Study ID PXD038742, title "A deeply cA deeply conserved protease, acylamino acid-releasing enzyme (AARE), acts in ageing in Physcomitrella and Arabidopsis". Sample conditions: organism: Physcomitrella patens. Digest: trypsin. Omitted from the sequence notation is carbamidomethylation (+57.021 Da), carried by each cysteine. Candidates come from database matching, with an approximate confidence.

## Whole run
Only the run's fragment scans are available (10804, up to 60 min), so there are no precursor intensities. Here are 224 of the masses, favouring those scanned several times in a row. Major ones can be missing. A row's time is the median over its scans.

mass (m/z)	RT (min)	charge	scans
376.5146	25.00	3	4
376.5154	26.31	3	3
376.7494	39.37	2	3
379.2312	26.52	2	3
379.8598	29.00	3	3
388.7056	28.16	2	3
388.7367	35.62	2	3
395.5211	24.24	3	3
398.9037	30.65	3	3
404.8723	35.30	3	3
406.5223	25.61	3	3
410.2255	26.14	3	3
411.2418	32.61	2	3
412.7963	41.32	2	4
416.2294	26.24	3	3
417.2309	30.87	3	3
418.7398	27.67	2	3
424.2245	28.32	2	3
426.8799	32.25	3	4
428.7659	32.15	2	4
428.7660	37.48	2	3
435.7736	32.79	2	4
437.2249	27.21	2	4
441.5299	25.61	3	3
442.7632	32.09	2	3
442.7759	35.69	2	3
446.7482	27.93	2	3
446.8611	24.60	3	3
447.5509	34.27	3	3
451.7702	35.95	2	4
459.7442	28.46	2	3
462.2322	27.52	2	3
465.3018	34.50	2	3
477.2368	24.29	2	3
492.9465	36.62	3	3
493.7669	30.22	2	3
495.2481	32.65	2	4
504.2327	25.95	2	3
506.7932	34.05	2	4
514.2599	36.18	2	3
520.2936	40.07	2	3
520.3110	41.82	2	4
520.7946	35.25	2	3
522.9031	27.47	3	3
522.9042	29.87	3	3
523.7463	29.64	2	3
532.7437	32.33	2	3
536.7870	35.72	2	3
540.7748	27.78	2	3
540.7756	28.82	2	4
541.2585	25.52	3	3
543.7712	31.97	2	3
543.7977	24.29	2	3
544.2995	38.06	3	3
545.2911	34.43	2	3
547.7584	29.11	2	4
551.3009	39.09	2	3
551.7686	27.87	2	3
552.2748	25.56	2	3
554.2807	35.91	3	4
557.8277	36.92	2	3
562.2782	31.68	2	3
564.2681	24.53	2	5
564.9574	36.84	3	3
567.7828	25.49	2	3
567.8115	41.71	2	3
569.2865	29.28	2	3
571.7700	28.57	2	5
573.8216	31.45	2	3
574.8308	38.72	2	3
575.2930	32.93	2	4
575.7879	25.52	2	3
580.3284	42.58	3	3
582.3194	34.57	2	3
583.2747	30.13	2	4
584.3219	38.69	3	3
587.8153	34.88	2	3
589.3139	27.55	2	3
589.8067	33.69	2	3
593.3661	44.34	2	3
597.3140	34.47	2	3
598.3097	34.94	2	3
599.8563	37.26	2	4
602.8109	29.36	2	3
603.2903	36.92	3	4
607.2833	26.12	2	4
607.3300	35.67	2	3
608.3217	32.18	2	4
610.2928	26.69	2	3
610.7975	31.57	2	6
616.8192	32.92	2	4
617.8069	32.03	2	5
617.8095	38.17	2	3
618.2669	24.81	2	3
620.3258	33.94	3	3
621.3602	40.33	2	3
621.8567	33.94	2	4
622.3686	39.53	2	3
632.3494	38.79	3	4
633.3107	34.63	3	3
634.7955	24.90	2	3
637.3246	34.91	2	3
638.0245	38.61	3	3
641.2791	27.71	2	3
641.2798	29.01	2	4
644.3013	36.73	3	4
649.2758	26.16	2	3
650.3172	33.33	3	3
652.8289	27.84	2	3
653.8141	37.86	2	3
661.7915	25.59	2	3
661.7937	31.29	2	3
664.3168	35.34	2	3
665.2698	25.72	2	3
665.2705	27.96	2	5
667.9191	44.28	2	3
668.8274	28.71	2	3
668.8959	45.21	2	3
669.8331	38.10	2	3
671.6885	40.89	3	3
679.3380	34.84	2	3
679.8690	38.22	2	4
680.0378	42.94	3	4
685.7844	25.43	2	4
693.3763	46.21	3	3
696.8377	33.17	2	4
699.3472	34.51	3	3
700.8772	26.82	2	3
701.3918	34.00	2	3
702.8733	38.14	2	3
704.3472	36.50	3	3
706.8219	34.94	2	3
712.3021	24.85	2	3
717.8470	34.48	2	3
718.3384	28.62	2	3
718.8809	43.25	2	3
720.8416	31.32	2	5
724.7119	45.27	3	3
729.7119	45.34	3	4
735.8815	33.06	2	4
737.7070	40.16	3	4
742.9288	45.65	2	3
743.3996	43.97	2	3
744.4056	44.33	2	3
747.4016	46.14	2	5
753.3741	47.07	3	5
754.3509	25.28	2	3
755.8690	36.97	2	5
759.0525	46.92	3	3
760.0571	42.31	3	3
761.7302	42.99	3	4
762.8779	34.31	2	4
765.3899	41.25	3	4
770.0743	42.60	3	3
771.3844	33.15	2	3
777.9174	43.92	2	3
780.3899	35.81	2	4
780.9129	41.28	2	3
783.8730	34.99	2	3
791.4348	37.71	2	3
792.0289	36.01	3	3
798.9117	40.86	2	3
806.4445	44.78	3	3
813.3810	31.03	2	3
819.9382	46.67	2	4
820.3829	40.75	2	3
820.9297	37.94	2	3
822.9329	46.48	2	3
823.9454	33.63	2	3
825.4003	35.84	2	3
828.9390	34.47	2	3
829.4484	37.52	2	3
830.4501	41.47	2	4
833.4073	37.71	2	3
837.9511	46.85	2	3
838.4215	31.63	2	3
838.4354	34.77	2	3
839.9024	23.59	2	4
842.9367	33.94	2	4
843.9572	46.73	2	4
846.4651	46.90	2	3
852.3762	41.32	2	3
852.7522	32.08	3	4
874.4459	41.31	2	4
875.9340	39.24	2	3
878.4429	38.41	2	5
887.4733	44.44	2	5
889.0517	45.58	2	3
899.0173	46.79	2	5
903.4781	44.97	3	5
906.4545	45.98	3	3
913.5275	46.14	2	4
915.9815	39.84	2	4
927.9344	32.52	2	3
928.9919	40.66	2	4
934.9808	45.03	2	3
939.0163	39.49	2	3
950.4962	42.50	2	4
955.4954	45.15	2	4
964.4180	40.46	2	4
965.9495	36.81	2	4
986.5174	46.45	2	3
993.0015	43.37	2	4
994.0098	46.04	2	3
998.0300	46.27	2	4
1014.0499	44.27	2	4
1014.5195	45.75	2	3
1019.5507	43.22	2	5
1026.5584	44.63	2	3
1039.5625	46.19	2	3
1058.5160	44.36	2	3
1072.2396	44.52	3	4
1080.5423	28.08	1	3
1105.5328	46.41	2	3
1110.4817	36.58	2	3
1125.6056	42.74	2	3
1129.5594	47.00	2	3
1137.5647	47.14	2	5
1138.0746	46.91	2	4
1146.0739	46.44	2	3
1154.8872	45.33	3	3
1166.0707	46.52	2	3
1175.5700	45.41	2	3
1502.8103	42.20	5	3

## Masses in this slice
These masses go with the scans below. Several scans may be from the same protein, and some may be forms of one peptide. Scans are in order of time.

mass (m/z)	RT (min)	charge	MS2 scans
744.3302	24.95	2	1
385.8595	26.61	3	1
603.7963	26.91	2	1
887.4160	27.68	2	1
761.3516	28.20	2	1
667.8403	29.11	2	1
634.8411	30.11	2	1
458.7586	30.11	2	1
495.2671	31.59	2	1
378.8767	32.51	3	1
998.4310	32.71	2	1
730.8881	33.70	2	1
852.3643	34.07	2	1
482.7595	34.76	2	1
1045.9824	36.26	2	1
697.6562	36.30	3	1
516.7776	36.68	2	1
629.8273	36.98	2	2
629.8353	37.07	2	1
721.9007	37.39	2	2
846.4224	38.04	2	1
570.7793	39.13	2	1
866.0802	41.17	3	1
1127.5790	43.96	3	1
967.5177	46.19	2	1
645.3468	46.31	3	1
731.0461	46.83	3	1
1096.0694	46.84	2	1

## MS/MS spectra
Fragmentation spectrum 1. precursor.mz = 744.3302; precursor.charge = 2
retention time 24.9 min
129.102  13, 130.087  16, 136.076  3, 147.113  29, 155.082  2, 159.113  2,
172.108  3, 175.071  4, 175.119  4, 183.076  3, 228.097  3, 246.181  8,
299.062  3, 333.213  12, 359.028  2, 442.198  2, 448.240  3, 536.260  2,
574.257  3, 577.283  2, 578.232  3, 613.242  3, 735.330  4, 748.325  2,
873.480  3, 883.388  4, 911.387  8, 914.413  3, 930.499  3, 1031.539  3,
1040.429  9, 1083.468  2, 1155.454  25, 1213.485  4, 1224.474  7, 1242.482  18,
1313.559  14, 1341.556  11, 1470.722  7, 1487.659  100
Interpreted peaks: nothing assigned
Match: no peptide assigned

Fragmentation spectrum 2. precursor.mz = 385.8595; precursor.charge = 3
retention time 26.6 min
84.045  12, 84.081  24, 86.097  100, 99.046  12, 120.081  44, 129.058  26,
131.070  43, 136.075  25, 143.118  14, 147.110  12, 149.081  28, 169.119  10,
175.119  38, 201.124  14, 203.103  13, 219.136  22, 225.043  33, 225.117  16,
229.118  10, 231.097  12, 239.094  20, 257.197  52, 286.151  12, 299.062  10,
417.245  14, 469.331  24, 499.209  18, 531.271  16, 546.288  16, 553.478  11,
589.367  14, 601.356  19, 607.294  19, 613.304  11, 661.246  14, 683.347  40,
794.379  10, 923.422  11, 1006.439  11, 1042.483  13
Interpreted peaks:
- 175.119: y1
- 417.245: y3
- 546.288: y4
- 683.347: y5
- 1042.483: y8
- 286.151: y2-H2O
- 794.379: y6-H2O
- 923.422: y7-H2O
- 84.045: E-H2O immonium
- 86.097: L/I immonium
Match: LTEEHELER (almost certain, 99%)

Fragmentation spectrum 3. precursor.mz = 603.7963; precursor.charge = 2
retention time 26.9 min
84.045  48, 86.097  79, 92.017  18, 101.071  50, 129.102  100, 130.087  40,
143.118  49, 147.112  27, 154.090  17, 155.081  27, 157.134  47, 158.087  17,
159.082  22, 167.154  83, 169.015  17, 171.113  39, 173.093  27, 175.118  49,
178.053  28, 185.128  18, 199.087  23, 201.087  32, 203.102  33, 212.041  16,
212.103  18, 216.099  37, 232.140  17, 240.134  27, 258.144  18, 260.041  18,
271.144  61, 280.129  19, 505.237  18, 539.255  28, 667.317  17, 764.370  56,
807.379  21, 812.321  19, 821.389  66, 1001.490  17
Interpreted peaks:
- 175.118: y1
- 539.255: y5
- 667.317: y7
- 764.370: y8
- 821.389: y9
- 171.113: b2
- 258.144: b3
- 240.134: b3-H2O
- 143.118: a2
- 212.103: int. GPG
- 84.045: Q-NH3 immonium
- 86.097: L/I immonium
- 101.071: Q immonium
Match: GLSQGPGAGGYSR (almost certain, 98%)

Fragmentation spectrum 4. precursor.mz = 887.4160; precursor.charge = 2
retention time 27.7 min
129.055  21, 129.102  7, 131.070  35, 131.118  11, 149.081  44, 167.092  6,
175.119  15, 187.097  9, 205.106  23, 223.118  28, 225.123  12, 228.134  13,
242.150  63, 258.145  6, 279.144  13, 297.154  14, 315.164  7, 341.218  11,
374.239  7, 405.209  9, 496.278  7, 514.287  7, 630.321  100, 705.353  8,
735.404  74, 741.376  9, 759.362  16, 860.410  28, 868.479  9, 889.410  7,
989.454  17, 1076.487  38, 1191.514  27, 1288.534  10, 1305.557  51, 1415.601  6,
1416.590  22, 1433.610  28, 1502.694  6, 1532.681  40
Interpreted peaks:
- 175.119: y1
- 405.209: y3
- 630.321: y6
- 759.362: y7
- 860.410: y8
- 989.454: y9
- 1076.487: y10
- 1191.514: y11
- 1305.557: y12
- 1433.610: y13
- 1532.681: y14
- 242.150: b2
- 341.218: b3
- 1288.534: y12-NH3
- 1415.601: y13-H2O
- 1416.590: y13-NH3
- 225.123: b2-NH3
- 228.134: int. QV
Match: IQVQNDSETEPGATER (almost certain, 99%)

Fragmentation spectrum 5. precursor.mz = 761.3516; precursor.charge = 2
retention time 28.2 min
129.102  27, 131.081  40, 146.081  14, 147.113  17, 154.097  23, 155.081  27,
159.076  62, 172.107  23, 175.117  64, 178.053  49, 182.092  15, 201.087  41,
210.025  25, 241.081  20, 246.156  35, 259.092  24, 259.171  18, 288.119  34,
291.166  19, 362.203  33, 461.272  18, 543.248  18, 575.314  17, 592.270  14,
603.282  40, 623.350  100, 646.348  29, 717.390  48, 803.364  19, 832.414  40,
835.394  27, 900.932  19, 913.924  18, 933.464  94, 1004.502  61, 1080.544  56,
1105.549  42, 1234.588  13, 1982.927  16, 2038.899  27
Interpreted peaks:
- 147.113: y1
- 291.166: y3
- 362.203: y4
- 461.272: y5
- 575.314: y6
- 646.348: y7
- 717.390: y8
- 832.414: y9
- 933.464: y10
- 1004.502: y11
- 1105.549: y12
- 1234.588: y13
- 159.076: b2
- 288.119: b3
- 129.102: y1-H2O
- 131.081: a2
- 201.087: int. AE
- 241.081: int. EE-H2O
- 259.092: int. EE
Match: SAEETATDAANVAGSK (almost certain, 99%)

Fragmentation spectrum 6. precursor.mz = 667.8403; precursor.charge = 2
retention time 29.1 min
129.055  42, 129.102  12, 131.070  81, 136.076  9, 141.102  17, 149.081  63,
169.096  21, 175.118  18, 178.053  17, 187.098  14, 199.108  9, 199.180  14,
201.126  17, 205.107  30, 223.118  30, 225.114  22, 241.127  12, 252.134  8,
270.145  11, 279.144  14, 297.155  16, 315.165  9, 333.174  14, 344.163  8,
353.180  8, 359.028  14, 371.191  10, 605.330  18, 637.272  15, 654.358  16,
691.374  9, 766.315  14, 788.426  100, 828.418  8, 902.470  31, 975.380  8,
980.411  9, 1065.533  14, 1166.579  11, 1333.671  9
Interpreted peaks:
- 175.118: y1
- 691.374: y7
- 788.426: y8
- 902.470: y9
- 1065.533: y10
- 1166.579: y11
- 169.096: b2
- 270.145: b3
- 252.134: b3-H2O
- 141.102: a2
- 136.076: Y immonium
Match: APTYNPSGTVTAR (almost certain, 99%)

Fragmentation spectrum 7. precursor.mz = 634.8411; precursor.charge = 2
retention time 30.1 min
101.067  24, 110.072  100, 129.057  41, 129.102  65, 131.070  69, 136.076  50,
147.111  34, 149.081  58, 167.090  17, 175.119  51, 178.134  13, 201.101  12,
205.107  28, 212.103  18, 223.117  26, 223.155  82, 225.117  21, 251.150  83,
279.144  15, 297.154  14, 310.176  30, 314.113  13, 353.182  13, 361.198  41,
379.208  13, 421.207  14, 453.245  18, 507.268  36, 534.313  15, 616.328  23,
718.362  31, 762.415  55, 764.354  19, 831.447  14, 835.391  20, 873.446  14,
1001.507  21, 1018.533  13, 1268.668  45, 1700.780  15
Interpreted peaks:
- 147.111: y1
- 310.176: y2
- 762.415: y6
- 1018.533: y8
- 251.150: b2
- 379.208: b3
- 507.268: b4
- 718.362: b6
- 831.447: b7
- 129.102: y1-H2O
- 421.207: y3-NH3
- 873.446: y7-NH3
- 1001.507: y8-NH3
- 361.198: b3-H2O
- 223.155: a2
- 1268.668: parent
- 212.103: int. PN
- 453.245: int. QPNL
- 110.072: H immonium
- 136.076: Y immonium
Match: HLQQPNLQYK (almost certain, 99%)

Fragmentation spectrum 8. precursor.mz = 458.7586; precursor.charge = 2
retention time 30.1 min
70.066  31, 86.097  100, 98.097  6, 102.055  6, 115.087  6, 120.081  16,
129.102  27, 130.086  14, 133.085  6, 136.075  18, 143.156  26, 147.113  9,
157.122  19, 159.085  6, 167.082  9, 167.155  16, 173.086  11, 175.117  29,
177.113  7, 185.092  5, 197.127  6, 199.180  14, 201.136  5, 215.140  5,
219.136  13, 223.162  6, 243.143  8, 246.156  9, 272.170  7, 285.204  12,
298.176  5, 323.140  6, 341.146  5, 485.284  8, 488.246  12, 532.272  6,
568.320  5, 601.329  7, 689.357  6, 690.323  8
Interpreted peaks:
- 175.117: y1
- 488.246: y4
- 601.329: y5
- 185.092: b2-H2O
- 298.176: b3-H2O
- 70.066: P immonium
- 86.097: L/I immonium
- 102.055: E immonium
Match: TTILPSER (more likely than not, 70%)

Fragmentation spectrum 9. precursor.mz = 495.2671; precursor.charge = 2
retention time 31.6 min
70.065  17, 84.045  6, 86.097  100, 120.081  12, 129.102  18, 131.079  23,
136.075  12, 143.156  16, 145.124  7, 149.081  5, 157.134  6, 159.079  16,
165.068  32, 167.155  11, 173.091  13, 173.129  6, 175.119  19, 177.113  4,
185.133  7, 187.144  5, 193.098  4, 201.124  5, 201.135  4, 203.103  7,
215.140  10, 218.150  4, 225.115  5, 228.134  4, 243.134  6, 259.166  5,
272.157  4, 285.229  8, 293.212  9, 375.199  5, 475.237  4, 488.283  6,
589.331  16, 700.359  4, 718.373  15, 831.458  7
Interpreted peaks:
- 175.119: y1
- 375.199: y3
- 488.283: y4
- 589.331: y5
- 718.373: y6
- 831.458: y7
- 159.079: b2
- 272.157: b3
- 700.359: y6-H2O
- 131.079: a2
- 187.144: int. TI-CO
- 215.140: int. TI
- 243.134: int. LE
- 84.045: E-H2O immonium
- 86.097: L/I immonium
Match: SALETIAER (almost certain, 99%)

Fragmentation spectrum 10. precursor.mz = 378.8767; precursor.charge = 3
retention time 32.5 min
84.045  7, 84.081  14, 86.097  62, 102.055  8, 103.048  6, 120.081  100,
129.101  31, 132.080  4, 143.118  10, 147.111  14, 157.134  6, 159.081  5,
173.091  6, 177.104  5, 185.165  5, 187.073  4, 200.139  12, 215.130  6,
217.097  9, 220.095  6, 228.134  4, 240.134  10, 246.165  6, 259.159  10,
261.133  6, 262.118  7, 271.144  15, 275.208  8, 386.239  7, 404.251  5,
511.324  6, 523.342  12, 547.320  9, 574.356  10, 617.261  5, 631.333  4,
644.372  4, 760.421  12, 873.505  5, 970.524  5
Interpreted peaks:
- 147.111: y1
- 275.208: y2
- 404.251: y3
- 574.356: y5
- 760.421: y7
- 873.505: y8
- 262.118: b2
- 129.101: y1-H2O
- 386.239: y3-H2O
- 970.524: y9-NH3
- 187.073: int. GE
- 200.139: int. NL-CO
- 228.134: int. NL
- 84.045: E-H2O immonium
- 84.081: K-NH3 immonium
- 86.097: L/I immonium
- 102.055: E immonium
- 120.081: F immonium
Match: FNLGEGIEKK (almost certain, 99%)

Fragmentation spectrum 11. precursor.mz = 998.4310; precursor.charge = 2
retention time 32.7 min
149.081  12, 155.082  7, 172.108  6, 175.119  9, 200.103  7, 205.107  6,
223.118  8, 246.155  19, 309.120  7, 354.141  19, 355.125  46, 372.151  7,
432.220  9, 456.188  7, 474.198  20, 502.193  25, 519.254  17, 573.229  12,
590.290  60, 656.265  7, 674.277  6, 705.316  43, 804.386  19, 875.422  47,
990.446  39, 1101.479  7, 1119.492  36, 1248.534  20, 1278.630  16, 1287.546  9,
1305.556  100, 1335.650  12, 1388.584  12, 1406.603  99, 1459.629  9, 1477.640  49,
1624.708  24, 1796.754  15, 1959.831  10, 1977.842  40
Interpreted peaks:
- 175.119: y1
- 246.155: y2
- 432.220: y4
- 519.254: y5
- 590.290: y6
- 705.316: y7
- 804.386: y8
- 875.422: y9
- 990.446: y10
- 1119.492: y11
- 1248.534: y12
- 1305.556: y13
- 1406.603: y14
- 1477.640: y15
- 1624.708: y16
- 1796.754: y18
- 200.103: b2
- 372.151: b4
- 1101.479: y11-H2O
- 1287.546: y13-H2O
- 1459.629: y15-H2O
- 354.141: b4-H2O
- 355.125: b4-NH3
- 502.193: b5-NH3
- 573.229: b6-NH3
- 674.277: b7-NH3
- 172.108: a2
Match: QAGDFATGEEDAVDASGEAR (almost certain, 99%)

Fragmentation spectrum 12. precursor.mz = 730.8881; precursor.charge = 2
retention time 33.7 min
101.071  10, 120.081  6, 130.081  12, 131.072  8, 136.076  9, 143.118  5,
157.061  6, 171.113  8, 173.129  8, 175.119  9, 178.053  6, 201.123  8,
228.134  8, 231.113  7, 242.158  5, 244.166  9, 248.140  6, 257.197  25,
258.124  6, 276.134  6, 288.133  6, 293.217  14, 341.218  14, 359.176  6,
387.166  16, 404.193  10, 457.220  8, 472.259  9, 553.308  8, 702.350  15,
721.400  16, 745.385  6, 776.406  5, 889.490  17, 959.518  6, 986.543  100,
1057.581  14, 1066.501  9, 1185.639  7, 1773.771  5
Interpreted peaks:
- 175.119: y1
- 553.308: y5
- 721.400: y7
- 889.490: y9
- 986.543: y10
- 1057.581: y11
- 1185.639: y12
- 276.134: b2
- 404.193: b3
- 258.124: b2-H2O
- 387.166: b3-NH3
- 457.220: b4-H2O
- 101.071: a1
- 248.140: a2
- 120.081: F immonium
Match: QFQAPPAPAPPSPR (almost certain, 99%)

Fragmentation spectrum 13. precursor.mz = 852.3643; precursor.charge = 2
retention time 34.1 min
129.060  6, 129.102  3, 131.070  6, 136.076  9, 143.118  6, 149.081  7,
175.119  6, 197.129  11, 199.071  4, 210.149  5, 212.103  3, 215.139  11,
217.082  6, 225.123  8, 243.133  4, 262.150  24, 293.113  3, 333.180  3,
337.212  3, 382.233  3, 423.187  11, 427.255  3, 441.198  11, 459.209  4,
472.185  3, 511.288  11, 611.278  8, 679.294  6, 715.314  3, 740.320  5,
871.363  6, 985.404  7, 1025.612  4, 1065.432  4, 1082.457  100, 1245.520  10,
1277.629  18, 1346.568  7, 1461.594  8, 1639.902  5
Interpreted peaks:
- 175.119: y1
- 262.150: y2
- 611.278: y5
- 740.320: y6
- 871.363: y7
- 985.404: y8
- 1082.457: y9
- 1245.520: y10
- 1346.568: y11
- 1461.594: y12
- 243.133: b2
- 459.209: b4
- 1065.432: y9-NH3
- 225.123: b2-H2O
- 441.198: b4-H2O
- 215.139: a2
- 199.071: int. DT-H2O
- 212.103: int. PN
- 217.082: int. DT
- 293.113: int. EY
- 472.185: int. PNME
- 136.076: Y immonium
Match: EIDTYPNMEYADSR (almost certain, 99%)

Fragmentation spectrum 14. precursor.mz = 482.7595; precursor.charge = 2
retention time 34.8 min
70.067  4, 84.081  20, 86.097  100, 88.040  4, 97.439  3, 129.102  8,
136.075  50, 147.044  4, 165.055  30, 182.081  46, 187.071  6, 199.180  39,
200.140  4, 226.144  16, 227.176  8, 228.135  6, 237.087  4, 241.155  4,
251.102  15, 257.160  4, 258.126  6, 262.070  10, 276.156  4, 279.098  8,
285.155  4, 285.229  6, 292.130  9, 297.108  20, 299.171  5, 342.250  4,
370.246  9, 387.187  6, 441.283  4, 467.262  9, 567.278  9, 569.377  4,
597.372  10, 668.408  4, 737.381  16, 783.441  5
Interpreted peaks:
- 182.081: y1
- 297.108: y2
- 200.140: b2
- 257.160: b3
- 370.246: b4
- 597.372: b6
- 668.408: b7
- 783.441: b8
- 279.098: y2-H2O
- 467.262: b5-NH3
- 342.250: a4
- 569.377: a6
- 187.071: int. AD
- 228.135: int. IN
- 285.155: int. GIN
- 299.171: int. NLA
- 84.081: K-NH3 immonium
- 86.097: L/I immonium
- 88.040: D immonium
- 136.075: Y immonium
Match: KAGINLADY (almost certain, 99%)

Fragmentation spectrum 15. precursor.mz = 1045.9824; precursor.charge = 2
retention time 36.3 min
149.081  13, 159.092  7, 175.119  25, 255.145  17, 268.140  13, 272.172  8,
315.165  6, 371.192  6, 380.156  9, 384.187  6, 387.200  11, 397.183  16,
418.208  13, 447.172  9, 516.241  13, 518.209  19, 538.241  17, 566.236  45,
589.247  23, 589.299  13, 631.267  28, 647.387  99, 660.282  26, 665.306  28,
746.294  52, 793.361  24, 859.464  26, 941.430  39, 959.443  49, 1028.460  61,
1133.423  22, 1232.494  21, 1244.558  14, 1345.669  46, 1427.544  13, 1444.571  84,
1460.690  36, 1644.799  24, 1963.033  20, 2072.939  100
Interpreted peaks:
- 175.119: y1
- 272.172: y2
- 647.387: y5
- 859.464: y7
- 1345.669: y11
- 1460.690: y12
- 387.200: b3
- 516.241: b4
- 631.267: b5
- 746.294: b6
- 1133.423: b9
- 1232.494: b10
- 1444.571: b12
- 255.145: y2-NH3
- 418.208: y3-NH3
- 1427.544: b12-NH3
Match: RTEEDDEEEVPDVIYPR (almost certain, 99%)

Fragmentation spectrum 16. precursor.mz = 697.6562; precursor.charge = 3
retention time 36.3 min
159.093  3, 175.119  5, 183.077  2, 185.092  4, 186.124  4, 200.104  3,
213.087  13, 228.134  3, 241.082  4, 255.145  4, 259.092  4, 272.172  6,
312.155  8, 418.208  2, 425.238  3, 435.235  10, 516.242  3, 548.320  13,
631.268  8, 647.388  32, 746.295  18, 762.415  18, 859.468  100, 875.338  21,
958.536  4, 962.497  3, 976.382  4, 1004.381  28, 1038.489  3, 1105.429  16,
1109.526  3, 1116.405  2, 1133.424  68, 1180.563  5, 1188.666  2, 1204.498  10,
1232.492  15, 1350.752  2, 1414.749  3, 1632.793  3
Same neutral mass as scan 15, at another charge and at about the same time. The peaks in common include scan 15's b5, b6, b9, b10, y1, y2, y5 and y7.
Interpreted peaks:
- 175.119: y1
- 272.172: y2
- 435.235: y3
- 548.320: y4
- 647.388: y5
- 762.415: y6
- 859.468: y7
- 958.536: y8
- 516.242: b4
- 631.268: b5
- 746.295: b6
- 875.338: b7
- 1004.381: b8
- 1133.424: b9
- 1232.492: b10
- 255.145: y2-NH3
- 418.208: y3-NH3
- 1116.405: b9-NH3
- 976.382: a8
- 1105.429: a9
- 1204.498: a10
- 185.092: int. PD-CO
- 213.087: int. PD
- 241.082: int. EE-H2O
- 259.092: int. EE
- 312.155: int. VPD
- 425.238: int. PDVI
Match: RTEEDDEEEVPDVIYPR (almost certain, 99%)

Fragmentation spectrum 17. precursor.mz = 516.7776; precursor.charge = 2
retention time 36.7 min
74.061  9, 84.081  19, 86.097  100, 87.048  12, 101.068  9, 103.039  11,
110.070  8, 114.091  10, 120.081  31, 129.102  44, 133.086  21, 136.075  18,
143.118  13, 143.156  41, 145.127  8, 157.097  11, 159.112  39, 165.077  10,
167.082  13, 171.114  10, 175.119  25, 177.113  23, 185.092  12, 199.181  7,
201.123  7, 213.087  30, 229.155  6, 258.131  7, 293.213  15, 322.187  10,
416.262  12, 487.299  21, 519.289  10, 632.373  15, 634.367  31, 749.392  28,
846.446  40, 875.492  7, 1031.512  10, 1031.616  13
Interpreted peaks:
- 175.119: y1
- 416.262: y4
- 487.299: y5
- 634.367: y6
- 749.392: y7
- 846.446: y8
- 159.112: a2
- 120.081: F immonium
Match: SVPDFAAAVR (almost certain, 99%)

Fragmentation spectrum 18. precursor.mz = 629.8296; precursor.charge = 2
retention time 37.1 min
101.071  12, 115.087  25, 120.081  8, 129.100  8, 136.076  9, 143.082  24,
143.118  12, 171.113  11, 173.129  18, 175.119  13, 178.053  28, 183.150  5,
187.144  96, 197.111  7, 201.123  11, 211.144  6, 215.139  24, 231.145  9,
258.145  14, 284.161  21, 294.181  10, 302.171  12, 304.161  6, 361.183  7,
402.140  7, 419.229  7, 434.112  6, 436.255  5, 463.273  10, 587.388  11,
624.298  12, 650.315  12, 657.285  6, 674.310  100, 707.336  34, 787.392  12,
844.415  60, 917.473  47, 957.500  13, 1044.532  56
Interpreted peaks:
- 175.119: y1
- 361.183: y3
- 674.310: y6
- 787.392: y7
- 844.415: y8
- 957.500: y9
- 1044.532: y10
- 215.139: b2
- 302.171: b3
- 657.285: y6-NH3
- 284.161: b3-H2O
- 187.144: a2
- 143.118: int. IG-CO
- 171.113: int. IG
- 173.129: int. IS-CO
- 183.150: int. LP-CO
- 201.123: int. IS
- 211.144: int. LP
- 258.145: int. SIG
Match: TISIGLPSEEGR (highly likely, 90%)

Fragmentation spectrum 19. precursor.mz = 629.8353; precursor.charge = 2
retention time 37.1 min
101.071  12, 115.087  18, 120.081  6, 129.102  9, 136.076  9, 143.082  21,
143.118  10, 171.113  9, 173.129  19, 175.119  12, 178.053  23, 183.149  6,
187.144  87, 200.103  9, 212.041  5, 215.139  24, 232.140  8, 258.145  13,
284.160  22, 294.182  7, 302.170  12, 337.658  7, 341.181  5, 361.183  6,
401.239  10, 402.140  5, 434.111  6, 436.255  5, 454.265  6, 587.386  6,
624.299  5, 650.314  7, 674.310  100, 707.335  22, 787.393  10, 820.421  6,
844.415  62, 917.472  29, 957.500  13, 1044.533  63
The same precursor as scan 18 and at about the same time. The peaks in common include that scan's b3, y1, y3, y6, y7, y8, y9 and y10.
Interpreted peaks:
- 175.119: y1
- 232.140: y2
- 361.183: y3
- 674.310: y6
- 337.658: y6++
- 787.393: y7
- 844.415: y8
- 957.500: y9
- 1044.533: y10
- 215.139: b2
- 302.170: b3
- 284.160: b3-H2O
- 454.265: b5-H2O
- 187.144: a2
- 143.118: int. IG-CO
- 171.113: int. IG
- 258.145: int. SIG
Match: TISIGLPSEEGR (almost certain, 99%)

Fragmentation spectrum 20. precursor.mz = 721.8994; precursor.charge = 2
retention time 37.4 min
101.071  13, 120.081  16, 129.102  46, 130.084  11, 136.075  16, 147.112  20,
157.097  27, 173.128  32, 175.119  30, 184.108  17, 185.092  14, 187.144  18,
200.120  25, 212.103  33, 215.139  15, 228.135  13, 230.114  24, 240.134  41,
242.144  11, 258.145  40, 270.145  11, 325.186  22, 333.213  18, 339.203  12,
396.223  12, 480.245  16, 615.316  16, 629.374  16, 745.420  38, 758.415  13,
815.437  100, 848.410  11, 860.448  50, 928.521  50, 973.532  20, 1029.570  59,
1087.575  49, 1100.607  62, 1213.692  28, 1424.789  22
Interpreted peaks:
- 175.119: y1
- 629.374: y5
- 758.415: y6
- 815.437: y7
- 928.521: y8
- 1029.570: y9
- 1100.607: y10
- 1213.692: y11
- 230.114: b2
- 212.103: b2-H2O
- 325.186: b3-H2O
- 396.223: b4-H2O
- 101.071: a1
- 187.144: int. TI-CO
- 215.139: int. TI
- 228.135: int. NI
Match: QTIATLGENIQVR (almost certain, 99%)
Probably mixed in: GVTVNLDGQNLSVK, 2+, precursor 722.39. Ions: y1 147.112, b2 157.097, b3 258.145, y3 333.213, y7 745.420, y8 860.448, y9 973.532, y10 1087.575

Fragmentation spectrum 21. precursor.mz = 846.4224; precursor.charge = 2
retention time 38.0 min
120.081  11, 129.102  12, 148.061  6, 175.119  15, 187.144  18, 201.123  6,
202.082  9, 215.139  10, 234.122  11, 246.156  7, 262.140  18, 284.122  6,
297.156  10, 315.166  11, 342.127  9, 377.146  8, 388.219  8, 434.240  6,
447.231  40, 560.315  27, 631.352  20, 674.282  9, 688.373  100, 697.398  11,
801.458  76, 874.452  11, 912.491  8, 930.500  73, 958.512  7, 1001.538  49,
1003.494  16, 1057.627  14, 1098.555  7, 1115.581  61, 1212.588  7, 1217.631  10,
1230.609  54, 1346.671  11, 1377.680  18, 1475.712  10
Interpreted peaks:
- 175.119: y1
- 447.231: y4
- 560.315: y5
- 631.352: y6
- 688.373: y7
- 801.458: y8
- 930.500: y9
- 1001.538: y10
- 1115.581: y11
- 1230.609: y12
- 1377.680: y13
- 201.123: b2
- 315.166: b3
- 912.491: y9-H2O
- 1098.555: y11-NH3
- 1212.588: y12-H2O
- 297.156: b3-H2O
- 674.282: b6-NH3
- 202.082: int. SN
- 377.146: int. NFD
- 120.081: F immonium
Match: LSNFDNAELGALGQSR (almost certain, 99%)

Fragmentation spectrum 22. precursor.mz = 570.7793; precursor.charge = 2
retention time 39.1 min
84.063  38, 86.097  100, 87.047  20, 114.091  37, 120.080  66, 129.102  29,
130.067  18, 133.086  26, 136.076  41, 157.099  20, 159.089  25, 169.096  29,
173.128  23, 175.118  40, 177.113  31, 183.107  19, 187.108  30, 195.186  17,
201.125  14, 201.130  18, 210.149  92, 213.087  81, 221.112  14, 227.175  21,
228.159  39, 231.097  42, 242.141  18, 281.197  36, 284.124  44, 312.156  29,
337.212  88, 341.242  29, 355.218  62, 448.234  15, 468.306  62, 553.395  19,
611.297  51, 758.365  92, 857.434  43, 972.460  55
Interpreted peaks:
- 175.118: y1
- 448.234: y3
- 611.297: y4
- 758.365: y5
- 857.434: y6
- 972.460: y7
- 169.096: b2
- 284.124: b3
- 312.156: int. PDV
- 86.097: L/I immonium
- 120.080: F immonium
- 136.076: Y immonium
Match: APDVFYCLR (almost certain, 99%)

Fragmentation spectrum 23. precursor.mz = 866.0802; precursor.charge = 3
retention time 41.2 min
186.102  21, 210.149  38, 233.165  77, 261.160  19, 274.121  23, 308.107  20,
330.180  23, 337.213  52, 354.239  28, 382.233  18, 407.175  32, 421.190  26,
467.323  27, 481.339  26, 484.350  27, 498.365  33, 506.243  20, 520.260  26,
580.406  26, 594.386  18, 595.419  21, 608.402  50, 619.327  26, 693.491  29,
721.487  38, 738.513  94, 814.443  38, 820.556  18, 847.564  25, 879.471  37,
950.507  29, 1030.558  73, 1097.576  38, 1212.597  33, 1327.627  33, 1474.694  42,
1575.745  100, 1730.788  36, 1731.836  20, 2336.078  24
Interpreted peaks:
- 879.471: y7
- 950.507: y8
- 1097.576: y9
- 1212.597: y10
- 1327.627: y11
- 1474.694: y12
- 1575.745: y13
- 1731.836: y15
- 2336.078: y21
- 261.160: b2
- 330.180: b3-H2O
- 233.165: a2
Match: FISAEESTGVTFDDFAGQEYVKR (highly likely, 90%)

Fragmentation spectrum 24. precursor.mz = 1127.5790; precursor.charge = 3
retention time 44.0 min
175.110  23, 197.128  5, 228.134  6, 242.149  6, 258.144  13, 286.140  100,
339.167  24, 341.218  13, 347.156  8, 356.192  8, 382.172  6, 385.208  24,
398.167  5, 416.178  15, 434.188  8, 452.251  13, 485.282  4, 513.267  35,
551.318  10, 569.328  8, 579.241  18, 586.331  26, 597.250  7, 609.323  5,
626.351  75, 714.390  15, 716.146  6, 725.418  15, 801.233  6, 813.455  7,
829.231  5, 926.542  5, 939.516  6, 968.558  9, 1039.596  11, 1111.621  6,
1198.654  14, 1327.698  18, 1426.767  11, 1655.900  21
Interpreted peaks: nothing assigned
Match: no peptide assigned

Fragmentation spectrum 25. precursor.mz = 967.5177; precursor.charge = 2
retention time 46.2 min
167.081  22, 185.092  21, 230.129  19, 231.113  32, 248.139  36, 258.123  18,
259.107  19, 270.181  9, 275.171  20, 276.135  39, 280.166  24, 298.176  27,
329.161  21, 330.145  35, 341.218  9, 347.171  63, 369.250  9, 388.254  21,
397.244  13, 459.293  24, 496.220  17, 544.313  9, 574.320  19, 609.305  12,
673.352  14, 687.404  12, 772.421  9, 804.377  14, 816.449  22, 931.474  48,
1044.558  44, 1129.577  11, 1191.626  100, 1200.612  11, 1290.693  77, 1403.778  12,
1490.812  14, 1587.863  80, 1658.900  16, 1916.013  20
Interpreted peaks:
- 275.171: y3
- 388.254: y4
- 459.293: y5
- 574.320: y6
- 687.404: y7
- 816.449: y8
- 931.474: y9
- 1044.558: y10
- 1191.626: y11
- 1290.693: y12
- 1403.778: y13
- 1490.812: y14
- 1587.863: y15
- 1658.900: y16
- 276.135: b2
- 347.171: b3
- 258.123: b2-H2O
- 259.107: b2-NH3
- 329.161: b3-H2O
- 330.145: b3-NH3
- 248.139: a2
- 167.081: int. PS-H2O
- 185.092: int. PS
- 280.166: int. PSI-H2O
- 298.176: int. PSI
- 397.244: int. PSIV
- 544.313: int. PSIVF
Match: QFAPSIVFIDEIDAIGAK (almost certain, 99%)

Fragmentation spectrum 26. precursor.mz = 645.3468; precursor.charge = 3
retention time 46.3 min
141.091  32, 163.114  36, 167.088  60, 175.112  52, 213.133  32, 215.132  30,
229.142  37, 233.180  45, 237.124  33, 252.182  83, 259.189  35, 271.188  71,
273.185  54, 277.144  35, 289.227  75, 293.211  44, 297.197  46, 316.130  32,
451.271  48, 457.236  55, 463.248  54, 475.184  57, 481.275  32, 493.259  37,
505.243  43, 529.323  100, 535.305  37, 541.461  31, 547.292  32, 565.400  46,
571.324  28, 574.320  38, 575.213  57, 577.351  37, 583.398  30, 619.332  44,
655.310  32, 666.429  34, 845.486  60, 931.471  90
Interpreted peaks:
- 574.320: y6
- 931.471: y9
- 457.236: y9-H2O++
Match: QFAPSIVFIDEIDAIGAK (about even, 60%)

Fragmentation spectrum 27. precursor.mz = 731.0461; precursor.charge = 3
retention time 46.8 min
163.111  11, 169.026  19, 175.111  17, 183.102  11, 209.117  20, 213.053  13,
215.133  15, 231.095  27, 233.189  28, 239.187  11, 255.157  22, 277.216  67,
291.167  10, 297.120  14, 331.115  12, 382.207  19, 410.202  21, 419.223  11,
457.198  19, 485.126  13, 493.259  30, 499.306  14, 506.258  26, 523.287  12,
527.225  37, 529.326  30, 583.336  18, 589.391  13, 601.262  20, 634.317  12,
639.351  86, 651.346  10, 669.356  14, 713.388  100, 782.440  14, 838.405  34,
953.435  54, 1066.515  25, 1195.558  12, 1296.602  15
Interpreted peaks:
- 291.167: y3
- 419.223: y4
- 506.258: y5
- 634.317: y6
- 838.405: y8
- 953.435: y9
- 1066.515: y10
- 1195.558: y11
- 1296.602: y12
- 669.356: b6
- 782.440: b7
- 297.120: b3-H2O
- 410.202: b4-H2O
- 523.287: b5-H2O
- 651.346: b6-H2O
Match: EQGLIQILTELDGFQSQGSK (almost certain, 99%)

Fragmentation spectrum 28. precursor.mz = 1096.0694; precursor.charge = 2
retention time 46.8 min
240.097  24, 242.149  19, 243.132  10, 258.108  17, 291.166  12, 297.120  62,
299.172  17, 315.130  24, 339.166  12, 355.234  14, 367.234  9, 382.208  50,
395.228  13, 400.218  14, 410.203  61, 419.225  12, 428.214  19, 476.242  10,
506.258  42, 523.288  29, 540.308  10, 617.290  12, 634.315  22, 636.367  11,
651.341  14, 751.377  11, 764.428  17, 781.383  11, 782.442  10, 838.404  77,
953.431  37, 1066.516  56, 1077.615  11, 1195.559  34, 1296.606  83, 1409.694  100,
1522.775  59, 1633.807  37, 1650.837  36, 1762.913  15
The same neutral mass as scan 27, in a different charge state and at about the same time. Recurring here: scan 27's y4, y5, y6, y8, y9, y10, y11 and y12.
Interpreted peaks:
- 291.166: y3
- 419.225: y4
- 506.258: y5
- 634.315: y6
- 781.383: y7
- 838.404: y8
- 953.431: y9
- 1066.516: y10
- 1195.559: y11
- 1296.606: y12
- 1409.694: y13
- 1522.775: y14
- 1650.837: y15
- 258.108: b2
- 315.130: b3
- 428.214: b4
- 782.442: b7
- 617.290: y6-NH3
- 1633.807: y15-NH3
- 240.097: b2-H2O
- 297.120: b3-H2O
- 410.203: b4-H2O
- 523.288: b5-H2O
- 651.341: b6-H2O
- 764.428: b7-H2O
- 400.218: a4
- 242.149: int. IQ
- 243.132: int. EL
- 299.172: int. QGL
- 355.234: int. LIQ
Match: EQGLIQILTELDGFQSQGSK (almost certain, 99%)

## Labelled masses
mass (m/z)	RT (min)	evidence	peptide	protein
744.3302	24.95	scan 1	not assigned	-
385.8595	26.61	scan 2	LTEEHELER	AAA+ ATPase domain-containing protein (A0A2K1KMS1)
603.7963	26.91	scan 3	GLSQGPGAGGYSR	Smr domain-containing protein (A0A2K1IBW7)
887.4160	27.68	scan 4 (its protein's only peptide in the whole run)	IQVQNDSETEPGATER	K Homology domain-containing protein (A0A2K1JV47) (rests on one peptide)
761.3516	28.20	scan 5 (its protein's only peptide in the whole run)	SAEETATDAANVAGSK	Uncharacterized protein (A0A2K1KLB8) (rests on one peptide)
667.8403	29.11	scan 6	APTYNPSGTVTAR	Smr domain-containing protein (A0A2K1IBW7)
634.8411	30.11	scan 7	HLQQPNLQYK	Large ribosomal subunit protein bL28c (A9SGN8)
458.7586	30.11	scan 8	TTILPSER (uncertain)	Aminotransferase class I/classII large domain-containing protein (A9TEP5), if the peptide is right
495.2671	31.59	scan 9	SALETIAER	AAA+ ATPase domain-containing protein (A0A2K1KMS1)
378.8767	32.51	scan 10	FNLGEGIEKK	EFTS
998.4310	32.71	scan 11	QAGDFATGEEDAVDASGEAR	AAA+ ATPase domain-containing protein (A0A2K1KMS1)
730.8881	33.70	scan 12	QFQAPPAPAPPSPR	Smr domain-containing protein (A0A2K1IBW7)
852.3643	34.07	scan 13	EIDTYPNMEYADSR	AAA+ ATPase domain-containing protein (A0A2K1KMS1)
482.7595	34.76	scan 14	KAGINLADY	Large ribosomal subunit protein bL28c (A9SGN8)
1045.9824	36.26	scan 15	RTEEDDEEEVPDVIYPR	AAA+ ATPase domain-containing protein (A0A2K1KMS1)
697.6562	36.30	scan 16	RTEEDDEEEVPDVIYPR	AAA+ ATPase domain-containing protein (A0A2K1KMS1)
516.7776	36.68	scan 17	SVPDFAAAVR	Smr domain-containing protein (A0A2K1IBW7)
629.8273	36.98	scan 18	TISIGLPSEEGR	AAA+ ATPase domain-containing protein (A0A2K1KMS1)
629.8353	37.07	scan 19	TISIGLPSEEGR	AAA+ ATPase domain-containing protein (A0A2K1KMS1)
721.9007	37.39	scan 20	QTIATLGENIQVR	EFTS
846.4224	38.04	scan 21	LSNFDNAELGALGQSR	AAA+ ATPase domain-containing protein (A0A2K1KMS1)
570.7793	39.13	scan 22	APDVFYCLR	Aminotransferase class I/classII large domain-containing protein (A9TEP5)
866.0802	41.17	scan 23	FISAEESTGVTFDDFAGQEYVKR	AAA+ ATPase domain-containing protein (A0A2K1KMS1)
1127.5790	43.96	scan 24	not assigned	-
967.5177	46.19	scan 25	QFAPSIVFIDEIDAIGAK	AAA+ ATPase domain-containing protein (A0A2K1KMS1)
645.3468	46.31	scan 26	QFAPSIVFIDEIDAIGAK (uncertain)	AAA+ ATPase domain-containing protein (A0A2K1KMS1), if the peptide is right
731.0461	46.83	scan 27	EQGLIQILTELDGFQSQGSK	AAA+ ATPase domain-containing protein (A0A2K1KMS1)
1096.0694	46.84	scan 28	EQGLIQILTELDGFQSQGSK	AAA+ ATPase domain-containing protein (A0A2K1KMS1)

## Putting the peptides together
- Scans 2, 9, 11, 13, 15, 16, 18, 19, 21, 23, 25, 27 and 28: 10 peptides of AAA+ ATPase domain-containing protein (LOC112281625, A0A2K1KMS1, Physcomitrium patens). These scans cover residues 159-167, 363-378, 381-403, 483-500, 514-533, 559-570, 639-658, 689-702, 805-813 and 911-927 of its 930 residues. Scan 26 may belong here too.
- Scans 3, 6, 12 and 17: 4 peptides of Smr domain-containing protein (LOC112277947, A0A2K1IBW7, Physcomitrium patens). These scans cover residues 218-230, 346-359, 381-390 and 417-429 of its 625 residues.
- Scans 7 and 14: 2 peptides of Large ribosomal subunit protein bL28c (LOC112283500, A9SGN8, Physcomitrium patens). These scans cover residues 78-87 and 121-129 of its 129 residues.
- Scans 10 and 20: 2 peptides of Elongation factor Ts, mitochondrial (EFTS, A0A7I4DAG0, Physcomitrium patens). These scans cover residues 1011-1023 and 1028-1037 of its 1053 residues.